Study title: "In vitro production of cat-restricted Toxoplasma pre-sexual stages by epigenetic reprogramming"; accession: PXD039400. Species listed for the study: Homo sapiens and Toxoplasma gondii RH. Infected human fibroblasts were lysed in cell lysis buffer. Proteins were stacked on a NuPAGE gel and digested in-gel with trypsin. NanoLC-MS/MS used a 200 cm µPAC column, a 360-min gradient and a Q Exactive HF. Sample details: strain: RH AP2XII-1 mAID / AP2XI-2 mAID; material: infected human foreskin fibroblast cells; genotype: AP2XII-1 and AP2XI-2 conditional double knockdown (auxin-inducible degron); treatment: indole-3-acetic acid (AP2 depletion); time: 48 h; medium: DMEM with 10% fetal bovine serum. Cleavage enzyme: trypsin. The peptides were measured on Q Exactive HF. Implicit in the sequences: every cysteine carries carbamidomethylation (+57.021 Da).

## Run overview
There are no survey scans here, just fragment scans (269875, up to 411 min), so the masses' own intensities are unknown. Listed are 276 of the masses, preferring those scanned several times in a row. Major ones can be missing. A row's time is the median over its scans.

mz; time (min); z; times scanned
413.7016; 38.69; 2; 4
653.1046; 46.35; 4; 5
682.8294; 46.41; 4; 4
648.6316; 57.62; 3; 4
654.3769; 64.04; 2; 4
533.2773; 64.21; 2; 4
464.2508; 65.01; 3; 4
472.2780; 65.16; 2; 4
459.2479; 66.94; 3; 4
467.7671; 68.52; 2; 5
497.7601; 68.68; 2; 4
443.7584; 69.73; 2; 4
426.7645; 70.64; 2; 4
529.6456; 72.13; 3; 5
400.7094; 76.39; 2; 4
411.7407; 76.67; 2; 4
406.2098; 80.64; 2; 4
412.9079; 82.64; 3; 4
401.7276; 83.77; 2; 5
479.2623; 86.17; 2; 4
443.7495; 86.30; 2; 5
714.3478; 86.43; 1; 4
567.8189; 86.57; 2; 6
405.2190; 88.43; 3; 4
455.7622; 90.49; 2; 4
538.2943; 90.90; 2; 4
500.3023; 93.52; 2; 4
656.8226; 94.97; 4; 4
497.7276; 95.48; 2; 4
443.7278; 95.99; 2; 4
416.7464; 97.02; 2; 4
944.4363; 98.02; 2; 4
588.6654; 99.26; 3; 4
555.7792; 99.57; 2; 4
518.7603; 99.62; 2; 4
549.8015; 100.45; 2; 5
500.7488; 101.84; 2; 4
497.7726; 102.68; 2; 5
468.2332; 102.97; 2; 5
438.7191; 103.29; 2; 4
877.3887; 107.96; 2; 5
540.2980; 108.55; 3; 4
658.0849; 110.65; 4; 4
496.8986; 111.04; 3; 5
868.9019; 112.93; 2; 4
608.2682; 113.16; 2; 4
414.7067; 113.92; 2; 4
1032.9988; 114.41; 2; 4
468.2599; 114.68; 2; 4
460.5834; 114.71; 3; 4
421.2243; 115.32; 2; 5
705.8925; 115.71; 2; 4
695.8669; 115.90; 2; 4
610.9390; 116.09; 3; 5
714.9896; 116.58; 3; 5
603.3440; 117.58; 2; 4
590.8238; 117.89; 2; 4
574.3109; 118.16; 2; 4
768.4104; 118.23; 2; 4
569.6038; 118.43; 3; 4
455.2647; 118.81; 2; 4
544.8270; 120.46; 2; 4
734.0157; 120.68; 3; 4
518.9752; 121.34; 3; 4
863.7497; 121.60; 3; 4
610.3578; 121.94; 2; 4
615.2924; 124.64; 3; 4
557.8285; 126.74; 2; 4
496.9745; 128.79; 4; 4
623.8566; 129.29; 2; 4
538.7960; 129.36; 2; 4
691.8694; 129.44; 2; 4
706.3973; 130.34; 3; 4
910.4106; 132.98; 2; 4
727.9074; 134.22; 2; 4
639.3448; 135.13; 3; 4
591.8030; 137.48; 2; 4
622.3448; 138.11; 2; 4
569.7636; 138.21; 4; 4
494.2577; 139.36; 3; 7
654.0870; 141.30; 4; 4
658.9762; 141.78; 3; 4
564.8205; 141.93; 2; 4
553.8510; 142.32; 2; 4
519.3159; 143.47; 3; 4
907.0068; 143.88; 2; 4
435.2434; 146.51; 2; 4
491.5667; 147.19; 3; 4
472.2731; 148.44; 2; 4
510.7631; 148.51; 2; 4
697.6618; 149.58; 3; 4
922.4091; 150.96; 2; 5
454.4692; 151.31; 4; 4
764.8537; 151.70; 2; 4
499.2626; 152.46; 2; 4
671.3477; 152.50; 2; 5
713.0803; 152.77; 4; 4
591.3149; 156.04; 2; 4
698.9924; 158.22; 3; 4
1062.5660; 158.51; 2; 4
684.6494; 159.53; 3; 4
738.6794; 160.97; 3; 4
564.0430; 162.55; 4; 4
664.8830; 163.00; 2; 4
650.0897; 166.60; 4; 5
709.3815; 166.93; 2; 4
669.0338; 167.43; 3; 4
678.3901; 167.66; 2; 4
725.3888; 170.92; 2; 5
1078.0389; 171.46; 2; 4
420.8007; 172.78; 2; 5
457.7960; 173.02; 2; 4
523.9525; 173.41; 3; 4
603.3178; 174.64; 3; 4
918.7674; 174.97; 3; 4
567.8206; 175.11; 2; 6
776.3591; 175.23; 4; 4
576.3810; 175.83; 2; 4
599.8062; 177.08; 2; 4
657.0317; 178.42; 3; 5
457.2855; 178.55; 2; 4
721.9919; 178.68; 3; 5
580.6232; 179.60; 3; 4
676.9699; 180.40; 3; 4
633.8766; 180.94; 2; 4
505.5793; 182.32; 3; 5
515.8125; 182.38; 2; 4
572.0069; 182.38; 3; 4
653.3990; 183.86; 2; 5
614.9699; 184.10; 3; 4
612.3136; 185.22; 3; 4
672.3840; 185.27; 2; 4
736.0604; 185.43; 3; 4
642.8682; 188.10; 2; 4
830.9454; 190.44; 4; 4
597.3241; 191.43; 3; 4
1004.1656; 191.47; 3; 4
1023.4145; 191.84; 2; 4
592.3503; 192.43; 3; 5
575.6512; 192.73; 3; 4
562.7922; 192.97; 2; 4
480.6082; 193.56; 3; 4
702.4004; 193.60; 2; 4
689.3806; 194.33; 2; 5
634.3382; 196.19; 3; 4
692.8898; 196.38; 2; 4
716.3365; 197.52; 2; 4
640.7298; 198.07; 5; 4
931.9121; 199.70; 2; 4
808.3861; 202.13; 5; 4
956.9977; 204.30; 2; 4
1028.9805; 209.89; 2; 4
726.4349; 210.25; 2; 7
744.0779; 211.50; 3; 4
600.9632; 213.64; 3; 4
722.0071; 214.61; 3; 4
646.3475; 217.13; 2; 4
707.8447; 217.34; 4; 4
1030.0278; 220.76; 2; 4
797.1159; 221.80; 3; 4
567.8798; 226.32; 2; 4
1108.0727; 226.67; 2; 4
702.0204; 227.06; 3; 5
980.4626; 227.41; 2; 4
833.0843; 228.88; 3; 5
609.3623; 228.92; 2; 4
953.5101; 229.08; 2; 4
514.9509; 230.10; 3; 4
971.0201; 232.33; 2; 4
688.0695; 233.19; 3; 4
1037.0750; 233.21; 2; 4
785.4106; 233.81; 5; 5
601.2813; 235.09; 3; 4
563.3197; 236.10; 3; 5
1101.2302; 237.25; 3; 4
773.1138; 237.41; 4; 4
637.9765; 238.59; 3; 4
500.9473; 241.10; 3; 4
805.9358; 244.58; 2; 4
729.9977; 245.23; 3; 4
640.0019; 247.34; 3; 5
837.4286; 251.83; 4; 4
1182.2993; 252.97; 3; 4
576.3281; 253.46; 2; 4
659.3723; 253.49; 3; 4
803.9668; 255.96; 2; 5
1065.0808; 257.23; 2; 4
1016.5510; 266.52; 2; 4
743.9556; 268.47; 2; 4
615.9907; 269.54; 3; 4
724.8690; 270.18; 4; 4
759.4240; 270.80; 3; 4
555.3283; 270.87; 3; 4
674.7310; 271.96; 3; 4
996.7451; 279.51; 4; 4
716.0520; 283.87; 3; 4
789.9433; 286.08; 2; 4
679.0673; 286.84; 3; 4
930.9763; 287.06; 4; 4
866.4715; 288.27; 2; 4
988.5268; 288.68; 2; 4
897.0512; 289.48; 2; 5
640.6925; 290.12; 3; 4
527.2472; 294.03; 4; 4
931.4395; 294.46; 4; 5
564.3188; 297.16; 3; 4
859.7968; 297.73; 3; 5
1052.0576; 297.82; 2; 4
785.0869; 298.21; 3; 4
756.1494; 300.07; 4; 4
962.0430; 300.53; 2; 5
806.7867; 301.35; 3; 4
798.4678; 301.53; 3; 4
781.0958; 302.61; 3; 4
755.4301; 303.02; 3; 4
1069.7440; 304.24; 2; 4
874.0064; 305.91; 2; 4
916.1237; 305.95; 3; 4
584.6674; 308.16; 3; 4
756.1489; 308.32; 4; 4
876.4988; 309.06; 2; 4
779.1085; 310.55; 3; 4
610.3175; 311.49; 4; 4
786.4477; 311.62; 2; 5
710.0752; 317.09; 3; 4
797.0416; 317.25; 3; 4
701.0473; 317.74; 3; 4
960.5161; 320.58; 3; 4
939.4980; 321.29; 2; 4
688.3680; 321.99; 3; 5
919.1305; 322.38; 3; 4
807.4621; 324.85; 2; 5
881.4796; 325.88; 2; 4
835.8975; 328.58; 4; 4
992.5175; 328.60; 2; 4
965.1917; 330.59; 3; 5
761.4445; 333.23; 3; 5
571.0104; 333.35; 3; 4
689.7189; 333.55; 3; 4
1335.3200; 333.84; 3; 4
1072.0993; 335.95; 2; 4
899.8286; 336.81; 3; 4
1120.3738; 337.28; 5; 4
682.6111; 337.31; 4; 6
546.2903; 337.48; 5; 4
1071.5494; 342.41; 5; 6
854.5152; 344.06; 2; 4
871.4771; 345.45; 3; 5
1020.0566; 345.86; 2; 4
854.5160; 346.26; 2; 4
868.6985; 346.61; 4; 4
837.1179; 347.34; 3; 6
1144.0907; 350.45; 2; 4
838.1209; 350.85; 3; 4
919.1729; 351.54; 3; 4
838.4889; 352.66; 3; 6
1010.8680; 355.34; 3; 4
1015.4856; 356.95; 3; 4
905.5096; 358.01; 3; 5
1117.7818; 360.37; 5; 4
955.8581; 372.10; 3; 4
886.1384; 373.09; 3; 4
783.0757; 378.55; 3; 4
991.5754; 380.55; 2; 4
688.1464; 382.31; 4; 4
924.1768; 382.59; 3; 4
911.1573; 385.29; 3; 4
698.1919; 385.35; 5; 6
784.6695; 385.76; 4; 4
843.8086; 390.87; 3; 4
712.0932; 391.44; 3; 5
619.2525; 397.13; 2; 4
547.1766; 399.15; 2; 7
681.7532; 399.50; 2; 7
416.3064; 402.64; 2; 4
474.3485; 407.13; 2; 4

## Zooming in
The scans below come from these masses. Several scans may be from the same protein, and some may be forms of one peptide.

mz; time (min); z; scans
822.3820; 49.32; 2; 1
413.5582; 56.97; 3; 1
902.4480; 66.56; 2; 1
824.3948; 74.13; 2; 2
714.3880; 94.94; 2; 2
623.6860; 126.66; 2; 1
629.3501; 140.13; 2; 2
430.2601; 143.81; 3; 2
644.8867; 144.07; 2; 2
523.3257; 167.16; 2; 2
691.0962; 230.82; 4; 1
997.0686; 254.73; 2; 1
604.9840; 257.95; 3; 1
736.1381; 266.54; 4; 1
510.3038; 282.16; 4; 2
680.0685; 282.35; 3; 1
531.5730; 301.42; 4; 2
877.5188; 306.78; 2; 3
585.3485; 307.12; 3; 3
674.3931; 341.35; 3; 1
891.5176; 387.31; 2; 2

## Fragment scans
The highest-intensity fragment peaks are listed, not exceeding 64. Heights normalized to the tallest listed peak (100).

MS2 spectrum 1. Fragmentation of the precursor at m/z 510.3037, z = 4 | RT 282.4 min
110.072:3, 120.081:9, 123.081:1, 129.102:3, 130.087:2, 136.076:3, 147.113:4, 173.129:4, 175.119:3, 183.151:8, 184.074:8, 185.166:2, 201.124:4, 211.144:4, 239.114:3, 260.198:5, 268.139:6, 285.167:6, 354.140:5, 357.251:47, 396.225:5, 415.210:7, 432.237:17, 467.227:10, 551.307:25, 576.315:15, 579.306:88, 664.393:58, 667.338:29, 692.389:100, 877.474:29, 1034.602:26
Best match: QRFFLLTVTHDLPIPLK (good, 90%)
From: proline--tRNA ligase (TGVEG_219850, A0A125YZ49, Toxoplasma gondii)
Ion assignments: 692.39 = b5, 579.31 = b4, 664.39 = a5, 357.25 = y3, 551.31 = a4, 432.24 = b3, 467.23 = THDL internal, 120.08 = immonium F, 183.15 = LP-CO internal, 415.21 = b3-NH3, 285.17 = b2, 268.14 = b2-NH3, 354.14 = THD internal, 260.20 = y2, 201.12 = TV internal, 211.14 = LP internal, 147.11 = y1, 173.13 = TV-CO internal, 110.07 = immonium H, 129.10 = y1-H2O, 239.11 = TH internal, 130.09 = y1-NH3

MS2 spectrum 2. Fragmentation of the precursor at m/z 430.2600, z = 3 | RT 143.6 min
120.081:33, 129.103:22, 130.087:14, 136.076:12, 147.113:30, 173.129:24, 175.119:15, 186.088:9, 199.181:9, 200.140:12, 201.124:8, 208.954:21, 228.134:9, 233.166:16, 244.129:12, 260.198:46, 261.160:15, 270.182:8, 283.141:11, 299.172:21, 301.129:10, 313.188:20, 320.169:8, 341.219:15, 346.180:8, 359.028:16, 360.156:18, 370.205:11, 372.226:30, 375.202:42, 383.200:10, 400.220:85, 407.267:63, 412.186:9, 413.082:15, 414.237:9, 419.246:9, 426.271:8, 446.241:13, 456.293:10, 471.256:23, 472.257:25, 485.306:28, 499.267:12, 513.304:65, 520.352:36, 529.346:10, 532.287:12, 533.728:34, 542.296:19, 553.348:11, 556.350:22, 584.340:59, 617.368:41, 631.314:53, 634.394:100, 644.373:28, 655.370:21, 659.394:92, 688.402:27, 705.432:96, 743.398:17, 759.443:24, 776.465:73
Best match: DKGVIAANLFLK (firm, 99%)
From: proline--tRNA ligase (TGVEG_219850, A0A125YZ49, Toxoplasma gondii)
Ion assignments: 634.39 = y5, 705.43 = y6, 400.22 = b4, 776.47 = y7, 513.30 = b5, 407.27 = y3, 584.34 = b6, 260.20 = y2, 375.20 = NLF internal, 617.37 = y5-NH3, 520.35 = y4, 120.08 = immonium F, 147.11 = y1, 372.23 = a4, 485.31 = a5, 688.40 = y6-NH3, 759.44 = y7-NH3, 129.10 = y1-H2O, 556.35 = a6, 299.17 = ANL internal, 233.17 = LF-CO internal, 261.16 = LF internal, 341.22 = GVIA internal, 130.09 = y1-NH3, 446.24 = ANLF internal, 244.13 = b2, 200.14 = NL-CO internal, 283.14 = b3-H2O, 228.13 = NL internal, 186.09 = AN internal, 270.18 = GVI internal

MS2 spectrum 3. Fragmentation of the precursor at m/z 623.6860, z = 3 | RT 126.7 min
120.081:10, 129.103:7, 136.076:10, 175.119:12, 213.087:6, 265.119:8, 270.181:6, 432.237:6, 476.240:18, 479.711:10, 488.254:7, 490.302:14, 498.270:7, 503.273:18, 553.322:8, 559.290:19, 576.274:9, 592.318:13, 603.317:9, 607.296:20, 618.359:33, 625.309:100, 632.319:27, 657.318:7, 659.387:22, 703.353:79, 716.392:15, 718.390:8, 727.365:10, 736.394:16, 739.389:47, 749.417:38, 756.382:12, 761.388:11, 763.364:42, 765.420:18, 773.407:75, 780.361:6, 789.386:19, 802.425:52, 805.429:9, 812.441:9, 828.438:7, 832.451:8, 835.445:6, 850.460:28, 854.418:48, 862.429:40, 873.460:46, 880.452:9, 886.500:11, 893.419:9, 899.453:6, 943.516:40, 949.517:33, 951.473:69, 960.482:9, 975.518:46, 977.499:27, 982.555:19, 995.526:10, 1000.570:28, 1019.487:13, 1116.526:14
Best match: ALQKLEELGIGYQLHR with an M+1 precursor (good, 90%)
From: proline--tRNA ligase (TGVEG_219850, A0A125YZ49, Toxoplasma gondii)
Ion assignments: 773.41 = y6, 943.52 = y8, 982.56 = b9, 716.39 = y5, 756.38 = y6-NH3, 175.12 = y1, 886.50 = y7, 136.08 = immonium Y, 812.44 = b7, 553.32 = y4

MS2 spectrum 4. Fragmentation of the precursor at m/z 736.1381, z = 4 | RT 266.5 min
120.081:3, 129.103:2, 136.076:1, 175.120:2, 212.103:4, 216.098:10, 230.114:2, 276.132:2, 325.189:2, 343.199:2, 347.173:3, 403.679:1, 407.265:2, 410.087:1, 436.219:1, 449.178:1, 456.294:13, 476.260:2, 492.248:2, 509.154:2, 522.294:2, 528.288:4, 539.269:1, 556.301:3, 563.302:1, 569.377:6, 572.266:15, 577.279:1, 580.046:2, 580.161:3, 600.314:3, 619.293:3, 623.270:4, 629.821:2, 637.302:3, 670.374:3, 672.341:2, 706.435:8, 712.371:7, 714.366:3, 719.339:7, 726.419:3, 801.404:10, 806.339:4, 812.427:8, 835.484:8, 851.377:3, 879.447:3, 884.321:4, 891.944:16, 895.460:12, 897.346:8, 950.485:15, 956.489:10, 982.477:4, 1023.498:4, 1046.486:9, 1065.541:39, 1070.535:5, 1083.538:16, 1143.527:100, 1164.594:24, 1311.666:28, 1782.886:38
Best match: GTALFQAISAAKPTCIFVDDEHLPALR (good, 90%)
From: AMP-binding enzyme (BN1205_065730, V4ZEZ5, Toxoplasma gondii)
Ion assignments: 1065.54 = y9, 1782.89 = y15, 1311.67 = y11, 1164.59 = y10, 891.94 = y15 2+, 456.29 = y4, 835.48 = y7, 706.44 = y6, 569.38 = y5, 1070.54 = y19 2+, 212.10 = b3-H2O, 120.08 = immonium F, 670.37 = b14-H2O 2+, 619.29 = PTCIF internal, 347.17 = FQA internal, 600.31 = b6-H2O, 672.34 = b7-NH3, 343.20 = b4, 276.13 = FQ internal, 175.12 = y1, 325.19 = b4-H2O, 230.11 = b3

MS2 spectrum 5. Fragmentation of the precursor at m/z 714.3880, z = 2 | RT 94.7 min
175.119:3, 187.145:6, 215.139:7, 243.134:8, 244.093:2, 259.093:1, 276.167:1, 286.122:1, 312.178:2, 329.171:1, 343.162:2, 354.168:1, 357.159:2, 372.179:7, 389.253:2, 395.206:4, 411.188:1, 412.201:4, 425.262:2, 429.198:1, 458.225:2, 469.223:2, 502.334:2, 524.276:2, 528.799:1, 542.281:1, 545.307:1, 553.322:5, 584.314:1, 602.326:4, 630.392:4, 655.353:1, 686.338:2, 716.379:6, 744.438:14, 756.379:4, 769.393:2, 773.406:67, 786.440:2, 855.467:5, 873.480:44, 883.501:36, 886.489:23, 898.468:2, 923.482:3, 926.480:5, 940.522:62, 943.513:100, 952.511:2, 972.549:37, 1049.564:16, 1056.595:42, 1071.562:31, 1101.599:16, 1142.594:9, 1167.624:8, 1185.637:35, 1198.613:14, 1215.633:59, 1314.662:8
Best match: LEELGIGYQLHR (firm, 99%)
From: proline--tRNA ligase (TGVEG_219850, A0A125YZ49, Toxoplasma gondii)
Ion assignments: 943.51 = y8, 773.41 = y6, 1056.60 = y9, 1185.64 = y10, 886.49 = y7, 1167.62 = y10-H2O, 243.13 = b2, 372.18 = b3, 215.14 = a2, 716.38 = y5, 553.32 = y4, 926.48 = y8-NH3, 756.38 = y6-NH3, 175.12 = y1, 524.28 = b5-H2O, 312.18 = y2, 425.26 = y3, 259.09 = EE internal, 584.31 = y10-H2O 2+, 542.28 = b5, 429.20 = EELG internal, 528.80 = y9 2+, 354.17 = b3-H2O

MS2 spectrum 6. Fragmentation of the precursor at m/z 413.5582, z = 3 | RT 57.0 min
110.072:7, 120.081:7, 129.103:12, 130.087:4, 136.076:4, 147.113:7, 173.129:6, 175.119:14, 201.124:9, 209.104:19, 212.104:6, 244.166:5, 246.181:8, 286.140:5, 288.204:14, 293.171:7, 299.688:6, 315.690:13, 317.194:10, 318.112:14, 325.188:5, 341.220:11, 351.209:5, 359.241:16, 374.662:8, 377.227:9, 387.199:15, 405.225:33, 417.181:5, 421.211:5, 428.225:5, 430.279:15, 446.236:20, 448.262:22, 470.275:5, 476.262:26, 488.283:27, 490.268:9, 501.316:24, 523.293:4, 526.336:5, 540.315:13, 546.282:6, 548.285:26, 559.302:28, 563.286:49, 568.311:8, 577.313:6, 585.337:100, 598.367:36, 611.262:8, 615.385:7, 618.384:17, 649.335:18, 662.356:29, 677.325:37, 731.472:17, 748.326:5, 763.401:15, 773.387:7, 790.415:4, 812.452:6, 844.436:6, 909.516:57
Best match: HAPVATVDAMVK (firm, 99%)
From: proline--tRNA ligase (TGVEG_219850, A0A125YZ49, Toxoplasma gondii)
Ion assignments: 563.29 = y5, 405.23 = b4, 662.36 = y6, 559.30 = b6-H2O, 476.26 = b5, 448.26 = y4, 209.10 = b2, 763.40 = y7, 387.20 = b8-H2O 2+, 318.11 = DAM internal, 129.10 = y1-H2O, 377.23 = y3, 246.18 = y2, 147.11 = y1, 110.07 = immonium H, 773.39 = b8-H2O, 844.44 = b9-H2O, 577.31 = b6, 417.18 = VDAM internal, 286.14 = VDA internal, 130.09 = y1-NH3

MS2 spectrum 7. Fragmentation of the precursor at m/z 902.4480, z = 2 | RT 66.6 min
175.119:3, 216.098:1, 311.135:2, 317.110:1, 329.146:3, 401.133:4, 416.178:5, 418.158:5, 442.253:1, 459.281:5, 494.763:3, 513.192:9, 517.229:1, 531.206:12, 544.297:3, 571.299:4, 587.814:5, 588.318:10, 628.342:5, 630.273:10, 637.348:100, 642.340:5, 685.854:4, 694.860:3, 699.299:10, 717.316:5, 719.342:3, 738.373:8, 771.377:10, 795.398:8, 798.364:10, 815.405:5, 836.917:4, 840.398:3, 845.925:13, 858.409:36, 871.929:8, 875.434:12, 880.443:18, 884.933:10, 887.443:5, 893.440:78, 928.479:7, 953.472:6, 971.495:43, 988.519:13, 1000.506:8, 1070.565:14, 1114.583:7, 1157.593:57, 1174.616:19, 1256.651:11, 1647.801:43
Best match: (+42.01)-ATNSDVSVLSAEEQRR (firm, 99%)
From: proline--tRNA ligase (TGVEG_219850, A0A125YZ49, Toxoplasma gondii)
Ion assignments: 637.35 = y11 2+, 893.44 = prec-H2O 2+, 1157.59 = y10-NH3, 971.50 = y8-NH3, 858.41 = y7-NH3, 1174.62 = y10, 1070.57 = y9-NH3, 845.93 = y15 2+, 988.52 = y8, 875.43 = y7, 531.21 = b5, 1256.65 = y11-NH3, 771.38 = y6-NH3, 588.32 = y4, 798.36 = b8-H2O, 699.30 = b7-H2O, 630.27 = b6, 513.19 = b5-H2O, 738.37 = y13 2+, 795.40 = y14 2+, 418.16 = TNSD internal, 459.28 = y3, 628.34 = y11-H2O 2+, 416.18 = b4, 587.81 = y10 2+, 685.85 = y12-H2O 2+, 836.92 = y15-H2O 2+, 571.30 = y4-NH3, 494.76 = y8 2+, 175.12 = y1, 694.86 = y12 2+, 329.15 = b3, 544.30 = y9 2+, 311.14 = b3-H2O, 442.25 = y3-NH3, 317.11 = NSD internal, 216.10 = TN internal

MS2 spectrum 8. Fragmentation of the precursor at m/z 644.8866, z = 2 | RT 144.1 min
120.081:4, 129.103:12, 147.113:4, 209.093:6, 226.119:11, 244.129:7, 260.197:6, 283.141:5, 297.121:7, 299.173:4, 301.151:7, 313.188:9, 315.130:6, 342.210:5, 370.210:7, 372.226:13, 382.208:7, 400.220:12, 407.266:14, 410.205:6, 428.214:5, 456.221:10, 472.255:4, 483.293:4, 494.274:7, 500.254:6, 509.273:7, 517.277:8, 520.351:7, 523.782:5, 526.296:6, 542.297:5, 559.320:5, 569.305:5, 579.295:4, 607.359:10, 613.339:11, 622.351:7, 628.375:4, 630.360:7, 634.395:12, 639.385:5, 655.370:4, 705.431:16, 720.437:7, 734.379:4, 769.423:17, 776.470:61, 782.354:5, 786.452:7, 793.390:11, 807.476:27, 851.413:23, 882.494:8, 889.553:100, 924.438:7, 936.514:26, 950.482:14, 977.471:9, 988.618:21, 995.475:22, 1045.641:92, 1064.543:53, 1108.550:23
The same neutral mass as scan 2, at another charge. Shared peaks include that scan's b4, y1, y2, y3, y4, y5, y6 and y7.
Best match: DKGVIAANLFLK (firm, 99%)
From: proline--tRNA ligase (TGVEG_219850, A0A125YZ49, Toxoplasma gondii)
Ion assignments: 889.55 = y8, 1045.64 = y10, 776.47 = y7, 988.62 = y9, 769.42 = b8, 705.43 = y6, 407.27 = y3, 372.23 = a4, 129.10 = y1-H2O, 400.22 = b4, 634.40 = y5, 226.12 = b2-H2O, 382.21 = b4-H2O, 301.15 = b3, 370.21 = IAAN internal, 244.13 = b2, 520.35 = y4, 260.20 = y2, 283.14 = b3-H2O, 120.08 = immonium F, 299.17 = ANL internal, 147.11 = y1

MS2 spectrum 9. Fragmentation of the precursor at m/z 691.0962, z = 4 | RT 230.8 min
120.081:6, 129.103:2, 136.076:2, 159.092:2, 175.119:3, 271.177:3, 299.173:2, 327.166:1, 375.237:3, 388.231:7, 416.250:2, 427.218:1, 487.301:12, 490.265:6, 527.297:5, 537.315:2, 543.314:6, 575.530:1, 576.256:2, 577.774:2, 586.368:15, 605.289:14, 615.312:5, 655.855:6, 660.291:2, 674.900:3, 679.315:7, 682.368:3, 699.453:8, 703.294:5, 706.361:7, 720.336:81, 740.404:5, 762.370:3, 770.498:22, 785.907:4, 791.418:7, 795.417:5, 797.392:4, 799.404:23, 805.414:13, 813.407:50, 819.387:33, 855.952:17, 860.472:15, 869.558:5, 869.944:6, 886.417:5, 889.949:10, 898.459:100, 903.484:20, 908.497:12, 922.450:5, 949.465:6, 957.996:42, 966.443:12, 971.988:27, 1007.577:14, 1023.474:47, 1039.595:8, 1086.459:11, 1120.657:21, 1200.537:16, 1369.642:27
Best match: RGEAIVNLADRDEWLGFVDDDVTR (good, 90%)
From: AMP-binding enzyme (BN1205_065730, V4ZEZ5, Toxoplasma gondii)
Ion assignments: 898.46 = b16 2+, 813.41 = b14 2+, 1023.47 = y9, 819.39 = y7, 971.99 = b17 2+, 605.29 = y5, 966.44 = y8, 889.95 = b16-NH3 2+, 655.86 = b12 2+, 120.08 = immonium F, 490.27 = y4, 869.94 = b15 2+, 740.40 = b7, 527.30 = b5, 703.29 = y6-NH3, 375.24 = y3, 175.12 = y1, 299.17 = NLA internal, 159.09 = immonium W

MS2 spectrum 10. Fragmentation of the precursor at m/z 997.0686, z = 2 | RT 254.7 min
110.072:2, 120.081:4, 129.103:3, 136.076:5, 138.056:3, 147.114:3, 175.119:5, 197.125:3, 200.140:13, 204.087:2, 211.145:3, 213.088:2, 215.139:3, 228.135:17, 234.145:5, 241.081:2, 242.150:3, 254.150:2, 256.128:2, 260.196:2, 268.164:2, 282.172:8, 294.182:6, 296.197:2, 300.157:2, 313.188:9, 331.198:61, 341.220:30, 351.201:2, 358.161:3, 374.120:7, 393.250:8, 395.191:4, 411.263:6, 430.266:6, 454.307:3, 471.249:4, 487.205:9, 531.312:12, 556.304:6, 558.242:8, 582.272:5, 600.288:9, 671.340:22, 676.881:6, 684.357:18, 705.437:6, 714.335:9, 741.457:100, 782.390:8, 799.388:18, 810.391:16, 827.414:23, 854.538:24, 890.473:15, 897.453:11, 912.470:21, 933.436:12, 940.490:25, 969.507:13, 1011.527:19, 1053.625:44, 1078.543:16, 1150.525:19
Best match: NLIIDEELAQIPITVPSK (firm, 99%)
From: AMP-binding enzyme (BN1205_065730, V4ZEZ5, Toxoplasma gondii)
Ion assignments: 741.46 = y7, 331.20 = y3, 1053.63 = y10, 341.22 = b3, 940.49 = b8, 854.54 = y8, 827.41 = b7, 1011.53 = b9, 228.14 = b2, 810.39 = b7-NH3, 200.14 = a2, 531.31 = y5, 487.21 = IDEE internal, 313.19 = y3-H2O, 374.12 = DEE internal, 411.26 = PITV internal, 430.27 = y4, 234.15 = y2, 471.25 = IIDE internal, 147.11 = y1, 454.31 = b4, 129.10 = y1-H2O, 215.14 = IT internal, 358.16 = IDE internal, 211.15 = IP internal, 242.15 = QI internal

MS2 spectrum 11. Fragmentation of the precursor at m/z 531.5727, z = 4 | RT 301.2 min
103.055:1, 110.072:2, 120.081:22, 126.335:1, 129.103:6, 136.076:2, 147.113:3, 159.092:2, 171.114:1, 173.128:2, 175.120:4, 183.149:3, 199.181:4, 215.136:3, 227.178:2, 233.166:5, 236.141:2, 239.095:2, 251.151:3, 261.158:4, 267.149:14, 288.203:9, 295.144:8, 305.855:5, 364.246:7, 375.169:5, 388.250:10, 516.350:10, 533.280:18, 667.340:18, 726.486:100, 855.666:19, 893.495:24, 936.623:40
Best match: FFLLTVTHDLPIPLKGIAK (good, 90%)
From: proline--tRNA ligase (TGVEG_219850, A0A125YZ49, Toxoplasma gondii)
Ion assignments: 726.49 = y7, 936.62 = y9, 120.08 = immonium F, 267.15 = a2, 516.35 = y5, 388.25 = y4, 295.14 = b2, 129.10 = y1-H2O, 233.17 = FL-CO internal, 261.16 = FL internal, 147.11 = y1, 110.07 = immonium H, 171.11 = GI internal

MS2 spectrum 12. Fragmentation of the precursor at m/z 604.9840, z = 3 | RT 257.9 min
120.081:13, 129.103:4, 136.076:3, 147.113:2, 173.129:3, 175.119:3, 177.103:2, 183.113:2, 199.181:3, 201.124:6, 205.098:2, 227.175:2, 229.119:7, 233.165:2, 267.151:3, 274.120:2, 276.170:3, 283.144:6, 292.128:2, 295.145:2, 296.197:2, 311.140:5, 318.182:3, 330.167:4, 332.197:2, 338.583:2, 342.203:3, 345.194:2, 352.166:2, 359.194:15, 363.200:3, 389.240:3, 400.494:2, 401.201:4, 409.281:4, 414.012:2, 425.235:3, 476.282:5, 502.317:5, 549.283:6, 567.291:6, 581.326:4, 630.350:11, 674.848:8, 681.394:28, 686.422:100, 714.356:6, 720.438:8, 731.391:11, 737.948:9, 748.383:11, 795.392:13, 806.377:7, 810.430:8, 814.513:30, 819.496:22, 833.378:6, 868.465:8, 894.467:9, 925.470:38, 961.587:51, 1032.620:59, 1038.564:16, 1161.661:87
Best match: LGFFYFLGHTGTLPDK (firm, 99%)
From: AMP-binding enzyme (BN1205_065730, V4ZEZ5, Toxoplasma gondii)
Ion assignments: 925.47 = y9, 1038.56 = y10, 359.19 = y3, 120.08 = immonium F, 630.35 = y6, 731.39 = y7, 748.38 = y13 2+, 868.47 = y8, 674.85 = y12 2+, 567.29 = y15 3+, 714.36 = y7-NH3, 129.10 = y1-H2O, 318.18 = b3, 136.08 = immonium Y, 147.11 = y1, 352.17 = GFF internal

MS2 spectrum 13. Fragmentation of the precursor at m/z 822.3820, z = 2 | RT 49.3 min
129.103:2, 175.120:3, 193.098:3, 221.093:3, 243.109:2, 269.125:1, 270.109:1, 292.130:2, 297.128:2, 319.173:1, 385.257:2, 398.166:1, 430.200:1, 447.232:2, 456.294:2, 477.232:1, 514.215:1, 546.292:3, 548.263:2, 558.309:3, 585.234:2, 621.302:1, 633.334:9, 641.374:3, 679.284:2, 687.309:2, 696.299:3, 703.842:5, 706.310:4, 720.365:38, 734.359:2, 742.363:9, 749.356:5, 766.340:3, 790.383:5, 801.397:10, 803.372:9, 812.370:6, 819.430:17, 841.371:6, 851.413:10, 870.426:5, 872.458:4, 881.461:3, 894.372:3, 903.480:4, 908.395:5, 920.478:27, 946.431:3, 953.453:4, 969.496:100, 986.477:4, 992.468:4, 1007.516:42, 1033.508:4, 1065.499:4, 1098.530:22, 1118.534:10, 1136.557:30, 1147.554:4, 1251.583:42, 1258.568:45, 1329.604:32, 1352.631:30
Best match: GQGAACEPACGQAPLR with an M+1 precursor (firm, 99%)
From: AMP-binding enzyme (BN1205_065730, V4ZEZ5, Toxoplasma gondii)
Ion assignments: 969.50 = y9, 1258.57 = y11, 1329.60 = y12, 1098.53 = y10, 801.40 = y7, 641.37 = y6, 175.12 = y1, 385.26 = y3, 456.29 = y4, 243.11 = b3

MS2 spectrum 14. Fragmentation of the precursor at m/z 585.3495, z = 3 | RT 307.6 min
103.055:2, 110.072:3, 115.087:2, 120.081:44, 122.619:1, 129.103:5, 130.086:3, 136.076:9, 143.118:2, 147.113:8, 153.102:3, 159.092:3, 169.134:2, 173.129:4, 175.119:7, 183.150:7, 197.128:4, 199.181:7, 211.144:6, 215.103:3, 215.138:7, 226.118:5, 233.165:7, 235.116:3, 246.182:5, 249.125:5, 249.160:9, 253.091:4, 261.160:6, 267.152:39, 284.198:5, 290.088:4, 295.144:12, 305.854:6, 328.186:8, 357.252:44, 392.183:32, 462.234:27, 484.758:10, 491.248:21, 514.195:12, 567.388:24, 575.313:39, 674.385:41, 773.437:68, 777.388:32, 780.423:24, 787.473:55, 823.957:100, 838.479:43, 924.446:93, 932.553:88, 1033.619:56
Compared with scan 1, the neutral mass is about 284.16 Da lighter. The peaks in common include scan 1's y1 and y3. Moved by the same mass: that scan's b4 to 295.14 (b2 here).
Best match: FFLLTVTHDLPIPLK (good, 90%)
From: proline--tRNA ligase (TGVEG_219850, A0A125YZ49, Toxoplasma gondii)
Ion assignments: 932.55 = y8, 1033.62 = y9, 120.08 = immonium F, 357.25 = y3, 267.15 = a2, 567.39 = y5, 295.14 = b2, 147.11 = y1, 129.10 = y1-H2O, 284.20 = y5 2+, 130.09 = y1-NH3, 110.07 = immonium H

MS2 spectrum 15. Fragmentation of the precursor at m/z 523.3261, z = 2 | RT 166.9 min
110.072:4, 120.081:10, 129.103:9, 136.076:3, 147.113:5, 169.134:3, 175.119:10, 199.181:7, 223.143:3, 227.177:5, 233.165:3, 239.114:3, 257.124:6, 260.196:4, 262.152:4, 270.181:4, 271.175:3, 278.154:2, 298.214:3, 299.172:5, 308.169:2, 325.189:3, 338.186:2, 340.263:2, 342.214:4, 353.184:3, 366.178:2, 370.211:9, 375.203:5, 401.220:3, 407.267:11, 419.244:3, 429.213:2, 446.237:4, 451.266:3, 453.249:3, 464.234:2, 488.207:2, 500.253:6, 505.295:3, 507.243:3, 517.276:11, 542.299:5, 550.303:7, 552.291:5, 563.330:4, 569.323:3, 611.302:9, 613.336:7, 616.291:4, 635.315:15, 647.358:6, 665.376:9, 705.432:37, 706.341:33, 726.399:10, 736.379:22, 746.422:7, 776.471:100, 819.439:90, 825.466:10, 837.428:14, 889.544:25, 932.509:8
Against scan 2, this peptide measures about 243.12 Da lighter. Recurring here: that scan's y1, y2, y3, y6 and y7. Moved by the same mass: scan 2's b5 to 270.18 (b3 here).
Best match: GVIAANLFLK (firm, 99%)
From: proline--tRNA ligase (TGVEG_219850, A0A125YZ49, Toxoplasma gondii)
Ion assignments: 776.47 = y7, 705.43 = y6, 889.54 = y8, 407.27 = y3, 120.08 = immonium F, 129.10 = a2, 370.21 = IAAN internal, 257.12 = AAN internal, 299.17 = ANL internal, 147.11 = y1, 375.20 = NLF internal, 270.18 = b3, 260.20 = y2, 446.24 = ANLF internal

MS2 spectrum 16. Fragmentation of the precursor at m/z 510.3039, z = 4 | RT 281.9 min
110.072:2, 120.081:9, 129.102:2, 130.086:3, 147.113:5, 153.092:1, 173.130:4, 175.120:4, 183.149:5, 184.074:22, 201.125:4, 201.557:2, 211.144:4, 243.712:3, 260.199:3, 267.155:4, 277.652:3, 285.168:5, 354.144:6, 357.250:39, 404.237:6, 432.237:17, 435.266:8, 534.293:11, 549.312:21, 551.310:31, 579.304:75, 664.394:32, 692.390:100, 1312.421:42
Same precursor as scan 1. Recurring here: that scan's b2, b3, b4, b5, y1, y2 and y3.
Best match: QRFFLLTVTHDLPIPLK (good, 90%)
From: proline--tRNA ligase (TGVEG_219850, A0A125YZ49, Toxoplasma gondii)
Ion assignments: 692.39 = b5, 579.30 = b4, 357.25 = y3, 664.39 = a5, 551.31 = a4, 432.24 = b3, 120.08 = immonium F, 354.14 = THD internal, 285.17 = b2, 183.15 = LP-CO internal, 147.11 = y1, 211.14 = LP internal, 173.13 = TV-CO internal, 267.16 = b2-H2O, 201.13 = TV internal, 130.09 = y1-NH3, 260.20 = y2, 110.07 = immonium H, 129.10 = y1-H2O

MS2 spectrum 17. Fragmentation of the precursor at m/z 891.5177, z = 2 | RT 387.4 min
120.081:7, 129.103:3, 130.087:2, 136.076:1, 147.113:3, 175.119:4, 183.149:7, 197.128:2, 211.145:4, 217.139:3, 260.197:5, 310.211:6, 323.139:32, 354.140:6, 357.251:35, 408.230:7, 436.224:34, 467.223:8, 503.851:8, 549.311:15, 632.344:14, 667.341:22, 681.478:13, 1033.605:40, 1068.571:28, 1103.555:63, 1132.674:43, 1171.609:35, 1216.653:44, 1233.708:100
Against scan 14, the neutral mass is about 27.99 Da heavier. Shared peaks include scan 14's y1, y3 and y9. Moved by the same mass: that scan's b2 to 323.14.
Best match: (+27.99)-FFLLTVTHDLPIPLK (good, 85%); alternatively something unlisted (speculative, 15%)
From: proline--tRNA ligase (TGVEG_219850, A0A125YZ49, Toxoplasma gondii)
Ion assignments: 1132.67 = y10, 1033.61 = y9, 357.25 = y3, 436.22 = b3, 323.14 = b2, 549.31 = b4, 632.34 = b5-H2O, 467.22 = THDL internal, 120.08 = immonium F, 408.23 = a3, 183.15 = LP-CO internal, 354.14 = THD internal, 260.20 = y2, 211.15 = LP internal, 129.10 = y1-H2O, 147.11 = y1, 130.09 = y1-NH3

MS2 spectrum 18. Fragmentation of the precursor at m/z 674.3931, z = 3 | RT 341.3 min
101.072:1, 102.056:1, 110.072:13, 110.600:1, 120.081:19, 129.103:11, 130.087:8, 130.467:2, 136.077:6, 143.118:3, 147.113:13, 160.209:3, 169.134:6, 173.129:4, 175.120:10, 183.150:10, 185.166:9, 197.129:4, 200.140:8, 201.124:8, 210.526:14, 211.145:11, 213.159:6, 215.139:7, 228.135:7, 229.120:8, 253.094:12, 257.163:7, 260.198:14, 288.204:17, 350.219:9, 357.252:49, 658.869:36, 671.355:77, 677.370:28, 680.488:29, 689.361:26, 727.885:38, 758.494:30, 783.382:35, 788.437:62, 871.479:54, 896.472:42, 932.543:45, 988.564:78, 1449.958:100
Relative to scan 1, this peptide measures about 17.03 Da lighter. The peaks in common include that scan's y1, y2 and y3.
Best match: (-17.03)-QRFFLLTVTHDLPIPLK (firm, 99%)
From: proline--tRNA ligase (TGVEG_219850, A0A125YZ49, Toxoplasma gondii)
Ion assignments: 988.56 = b8, 671.36 = b11 2+, 788.44 = b6, 871.48 = b7-H2O, 357.25 = y3, 932.54 = y8, 727.89 = b12 2+, 120.08 = immonium F, 260.20 = y2, 147.11 = y1, 110.07 = immonium H, 253.09 = HD internal, 129.10 = y1-H2O, 211.15 = LP internal, 183.15 = LP-CO internal, 229.12 = DL internal, 201.12 = TV internal, 130.09 = y1-NH3, 215.14 = LT internal, 173.13 = TV-CO internal, 197.13 = LT-H2O internal, 101.07 = immonium Q

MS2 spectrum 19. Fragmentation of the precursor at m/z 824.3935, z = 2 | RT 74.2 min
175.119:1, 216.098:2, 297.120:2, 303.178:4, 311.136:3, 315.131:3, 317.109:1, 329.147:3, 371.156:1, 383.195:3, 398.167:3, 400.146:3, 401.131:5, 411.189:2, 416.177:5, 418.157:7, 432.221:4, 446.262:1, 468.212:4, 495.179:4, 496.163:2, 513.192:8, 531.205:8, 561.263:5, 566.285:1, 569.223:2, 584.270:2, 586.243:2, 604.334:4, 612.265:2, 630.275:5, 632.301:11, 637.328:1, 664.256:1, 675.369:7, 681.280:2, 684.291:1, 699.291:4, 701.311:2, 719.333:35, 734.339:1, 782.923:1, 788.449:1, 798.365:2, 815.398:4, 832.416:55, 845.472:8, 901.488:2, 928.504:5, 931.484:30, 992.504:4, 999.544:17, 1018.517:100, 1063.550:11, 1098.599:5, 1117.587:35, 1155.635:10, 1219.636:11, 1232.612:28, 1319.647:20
Compared with scan 7, this peptide measures about 156.11 Da lighter. Shared peaks include that scan's b3, b4, b5, b6 and y1. Shifted by that mass: scan 7's y3 to 303.18 (y2 here), y7 to 719.33 (y6 here), y8 to 832.42 (y7 here), y10 to 1018.52 (y9 here).
Best match: (+42.01)-ATNSDVSVLSAEEQR (firm, 99%)
From: proline--tRNA ligase (TGVEG_219850, A0A125YZ49, Toxoplasma gondii)
Ion assignments: 1018.52 = y9, 832.42 = y7, 719.33 = y6, 1117.59 = y10, 931.48 = y8, 1232.61 = y11, 1319.65 = y12, 632.30 = y5, 513.19 = b5-H2O, 531.21 = b5, 418.16 = TNSD internal, 561.26 = y4, 416.18 = b4, 630.28 = b6, 432.22 = y3, 699.29 = b7-H2O, 815.40 = prec-H2O 2+, 303.18 = y2, 311.14 = b3-H2O, 329.15 = b3, 398.17 = b4-H2O, 216.10 = TN internal, 612.27 = b6-H2O, 798.37 = b8-H2O, 175.12 = y1, 317.11 = NSD internal
Probable co-eluting peptide: QADIGVAM(+15.99)GIAGTEVAK (2+, m/z 823.93): 315.13 = b3, 446.26 = y4, 604.33 = y6, 675.37 = y7, 788.45 = y8, 845.47 = y9, 992.50 = y10, 1063.55 = y11, 1219.64 = y13

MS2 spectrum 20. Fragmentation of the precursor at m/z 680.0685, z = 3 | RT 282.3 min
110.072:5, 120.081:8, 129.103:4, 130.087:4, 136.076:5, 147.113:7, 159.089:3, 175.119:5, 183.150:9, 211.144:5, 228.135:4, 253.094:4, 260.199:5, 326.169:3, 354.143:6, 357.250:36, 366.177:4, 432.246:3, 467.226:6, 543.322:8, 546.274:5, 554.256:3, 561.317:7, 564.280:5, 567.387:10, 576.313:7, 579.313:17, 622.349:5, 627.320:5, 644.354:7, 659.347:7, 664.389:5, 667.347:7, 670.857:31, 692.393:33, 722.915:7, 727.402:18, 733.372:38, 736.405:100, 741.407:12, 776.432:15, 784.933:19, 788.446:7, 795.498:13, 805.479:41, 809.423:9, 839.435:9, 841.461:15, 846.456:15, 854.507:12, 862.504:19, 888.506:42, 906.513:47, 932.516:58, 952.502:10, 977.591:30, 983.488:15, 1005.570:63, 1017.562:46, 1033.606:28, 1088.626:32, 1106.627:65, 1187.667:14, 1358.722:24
The same neutral mass as scan 1, in a different charge state and at about the same time. The peaks in common include that scan's b4, b5, y1, y2 and y3.
Best match: QRFFLLTVTHDLPIPLK (firm, 99%)
From: proline--tRNA ligase (TGVEG_219850, A0A125YZ49, Toxoplasma gondii)
Ion assignments: 736.41 = b12 2+, 1106.63 = b9, 1005.57 = b8, 906.51 = b7, 888.51 = b7-H2O, 805.48 = b6, 357.25 = y3, 692.39 = b5, 1088.63 = b9-H2O, 670.86 = b11-H2O 2+, 977.59 = a8, 1033.61 = y9, 1358.72 = b11, 784.93 = b13 2+, 727.40 = b12-H2O 2+, 579.31 = b4, 776.43 = b13-NH3 2+, 841.46 = b14 2+, 795.50 = y7, 567.39 = y5, 183.15 = LP-CO internal, 120.08 = immonium F, 147.11 = y1, 788.45 = b6-NH3, 467.23 = THDL internal, 354.14 = THD internal, 622.35 = b10 2+, 211.14 = LP internal, 664.39 = a5, 260.20 = y2, 110.07 = immonium H, 129.10 = y1-H2O, 253.09 = HD internal, 366.18 = HDL internal, 130.09 = y1-NH3, 326.17 = DLP internal

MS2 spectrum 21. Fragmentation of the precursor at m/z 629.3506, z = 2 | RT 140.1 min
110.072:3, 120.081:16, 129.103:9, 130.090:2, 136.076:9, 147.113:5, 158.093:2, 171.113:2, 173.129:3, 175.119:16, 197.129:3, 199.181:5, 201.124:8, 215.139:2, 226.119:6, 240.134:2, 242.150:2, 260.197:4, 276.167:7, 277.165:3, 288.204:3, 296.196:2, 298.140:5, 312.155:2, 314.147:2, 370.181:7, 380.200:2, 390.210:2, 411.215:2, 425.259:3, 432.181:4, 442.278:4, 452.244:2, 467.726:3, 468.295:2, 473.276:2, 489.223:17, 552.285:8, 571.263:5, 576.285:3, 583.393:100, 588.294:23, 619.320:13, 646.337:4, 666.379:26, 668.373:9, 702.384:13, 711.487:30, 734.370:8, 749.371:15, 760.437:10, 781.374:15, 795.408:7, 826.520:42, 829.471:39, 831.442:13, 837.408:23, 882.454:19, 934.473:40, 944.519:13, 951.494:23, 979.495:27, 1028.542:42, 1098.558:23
Best match: not identified

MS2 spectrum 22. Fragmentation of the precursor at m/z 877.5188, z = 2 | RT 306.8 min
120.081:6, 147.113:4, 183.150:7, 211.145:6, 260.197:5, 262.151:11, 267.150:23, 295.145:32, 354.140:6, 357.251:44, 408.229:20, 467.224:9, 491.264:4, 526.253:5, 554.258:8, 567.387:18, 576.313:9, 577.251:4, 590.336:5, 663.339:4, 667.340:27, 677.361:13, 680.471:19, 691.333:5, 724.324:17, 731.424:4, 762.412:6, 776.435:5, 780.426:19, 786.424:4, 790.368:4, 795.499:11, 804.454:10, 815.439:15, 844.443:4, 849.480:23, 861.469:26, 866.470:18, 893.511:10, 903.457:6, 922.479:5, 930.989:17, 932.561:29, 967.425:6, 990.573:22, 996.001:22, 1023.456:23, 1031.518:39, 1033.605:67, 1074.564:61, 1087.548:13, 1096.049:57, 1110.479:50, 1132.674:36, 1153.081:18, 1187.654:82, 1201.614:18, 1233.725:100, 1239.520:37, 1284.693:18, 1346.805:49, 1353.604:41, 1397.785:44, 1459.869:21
The same neutral mass as scan 14, in a different charge state. Recurring here: scan 14's b2, y1, y3, y5, y8 and y9.
Best match: FFLLTVTHDLPIPLK (firm, 99%)
From: proline--tRNA ligase (TGVEG_219850, A0A125YZ49, Toxoplasma gondii)
Ion assignments: 1233.73 = y11, 1187.65 = b10, 1033.61 = y9, 1074.56 = b9, 1346.81 = y12, 1397.79 = b12, 357.25 = y3, 1132.67 = y10, 295.15 = b2, 932.56 = y8, 267.15 = a2, 408.23 = b3, 680.47 = y6, 567.39 = y5, 1284.69 = b11, 795.50 = y7, 467.22 = THDL internal, 183.15 = LP-CO internal, 211.15 = LP internal, 354.14 = THD internal, 120.08 = immonium F, 260.20 = y2, 147.11 = y1
Probable co-eluting peptide: ETALEFLQDQVLESGNQFEADSR (3+, m/z 876.08): 262.15 = y2, 691.33 = b6, 724.32 = y6, 1023.46 = y9, 1110.48 = y10, 1239.52 = y11

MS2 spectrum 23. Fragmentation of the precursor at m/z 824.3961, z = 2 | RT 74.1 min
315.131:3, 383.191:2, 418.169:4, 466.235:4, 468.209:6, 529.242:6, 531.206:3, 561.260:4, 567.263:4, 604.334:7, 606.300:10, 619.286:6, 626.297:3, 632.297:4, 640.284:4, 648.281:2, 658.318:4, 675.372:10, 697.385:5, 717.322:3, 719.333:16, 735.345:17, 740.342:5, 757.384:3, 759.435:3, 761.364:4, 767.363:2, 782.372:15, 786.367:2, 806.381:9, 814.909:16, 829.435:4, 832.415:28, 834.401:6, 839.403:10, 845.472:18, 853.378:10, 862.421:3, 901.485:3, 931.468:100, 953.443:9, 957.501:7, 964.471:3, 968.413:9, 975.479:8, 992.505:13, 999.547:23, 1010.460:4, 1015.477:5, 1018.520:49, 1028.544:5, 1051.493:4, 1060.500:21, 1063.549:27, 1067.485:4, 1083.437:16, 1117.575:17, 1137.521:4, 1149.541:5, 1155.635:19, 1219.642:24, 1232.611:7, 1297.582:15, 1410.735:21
The same precursor as scan 19 and at about the same time. The peaks in common include that scan's y4, y5, y6, y7, y8, y9, y10 and y11.
Best match: (+42.01)-ATNSDVSVLSAEEQR (firm, 99%)
From: proline--tRNA ligase (TGVEG_219850, A0A125YZ49, Toxoplasma gondii)
Ion assignments: 931.47 = y8, 1018.52 = y9, 832.42 = y7, 1117.58 = y10, 719.33 = y6, 1232.61 = y11, 632.30 = y5, 561.26 = y4, 531.21 = b5
Probable co-eluting peptide: QADIGVAM(+15.99)GIAGTEVAK (2+, m/z 823.93): 315.13 = b3, 845.47 = y9, 992.51 = y10, 1063.55 = y11

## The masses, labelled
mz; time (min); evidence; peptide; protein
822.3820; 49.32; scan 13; GQGAACEPACGQAPLR with an M+1 precursor; AMP-binding enzyme (V4ZEZ5)
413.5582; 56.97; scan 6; HAPVATVDAMVK; proline--tRNA ligase (A0A125YZ49)
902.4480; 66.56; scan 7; (+42.01)-ATNSDVSVLSAEEQRR; proline--tRNA ligase (A0A125YZ49)
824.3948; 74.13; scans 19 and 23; (+42.01)-ATNSDVSVLSAEEQR; proline--tRNA ligase (A0A125YZ49)
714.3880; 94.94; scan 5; LEELGIGYQLHR; proline--tRNA ligase (A0A125YZ49)
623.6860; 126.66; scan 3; ALQKLEELGIGYQLHR with an M+1 precursor; proline--tRNA ligase (A0A125YZ49)
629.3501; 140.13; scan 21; unlabelled; -
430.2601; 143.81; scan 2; DKGVIAANLFLK; proline--tRNA ligase (A0A125YZ49)
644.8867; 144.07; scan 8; DKGVIAANLFLK; proline--tRNA ligase (A0A125YZ49)
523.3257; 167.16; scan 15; GVIAANLFLK; proline--tRNA ligase (A0A125YZ49)
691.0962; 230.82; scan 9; RGEAIVNLADRDEWLGFVDDDVTR; AMP-binding enzyme (V4ZEZ5)
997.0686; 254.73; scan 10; NLIIDEELAQIPITVPSK; AMP-binding enzyme (V4ZEZ5)
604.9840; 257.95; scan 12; LGFFYFLGHTGTLPDK; AMP-binding enzyme (V4ZEZ5)
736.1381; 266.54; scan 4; GTALFQAISAAKPTCIFVDDEHLPALR; AMP-binding enzyme (V4ZEZ5)
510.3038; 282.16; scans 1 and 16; QRFFLLTVTHDLPIPLK; proline--tRNA ligase (A0A125YZ49)
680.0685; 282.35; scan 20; QRFFLLTVTHDLPIPLK; proline--tRNA ligase (A0A125YZ49)
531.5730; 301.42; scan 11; FFLLTVTHDLPIPLKGIAK; proline--tRNA ligase (A0A125YZ49)
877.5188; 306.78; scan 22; FFLLTVTHDLPIPLK; proline--tRNA ligase (A0A125YZ49)
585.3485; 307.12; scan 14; FFLLTVTHDLPIPLK; proline--tRNA ligase (A0A125YZ49)
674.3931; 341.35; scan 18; (-17.03)-QRFFLLTVTHDLPIPLK; proline--tRNA ligase (A0A125YZ49)
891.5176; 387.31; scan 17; (+27.99)-FFLLTVTHDLPIPLK; proline--tRNA ligase (A0A125YZ49)

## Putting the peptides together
- Scans 1, 2, 3, 5, 6, 7, 8, 11, 14, 15, 16, 17, 18, 19, 20, 22 and 23: 10 peptides of proline--tRNA ligase (TGVEG_219850, A0A125YZ49, Toxoplasma gondii). These scans cover residues 121-136, 140-167, 172-183 and 186-206 of its 830 residues.
- Scans 4, 9, 10, 12 and 13: 5 peptides of AMP-binding enzyme (BN1205_065730, V4ZEZ5, Toxoplasma gondii). These scans cover residues 310-327, 392-407, 445-471, 1004-1027 and 1053-1068 of its 1075 residues.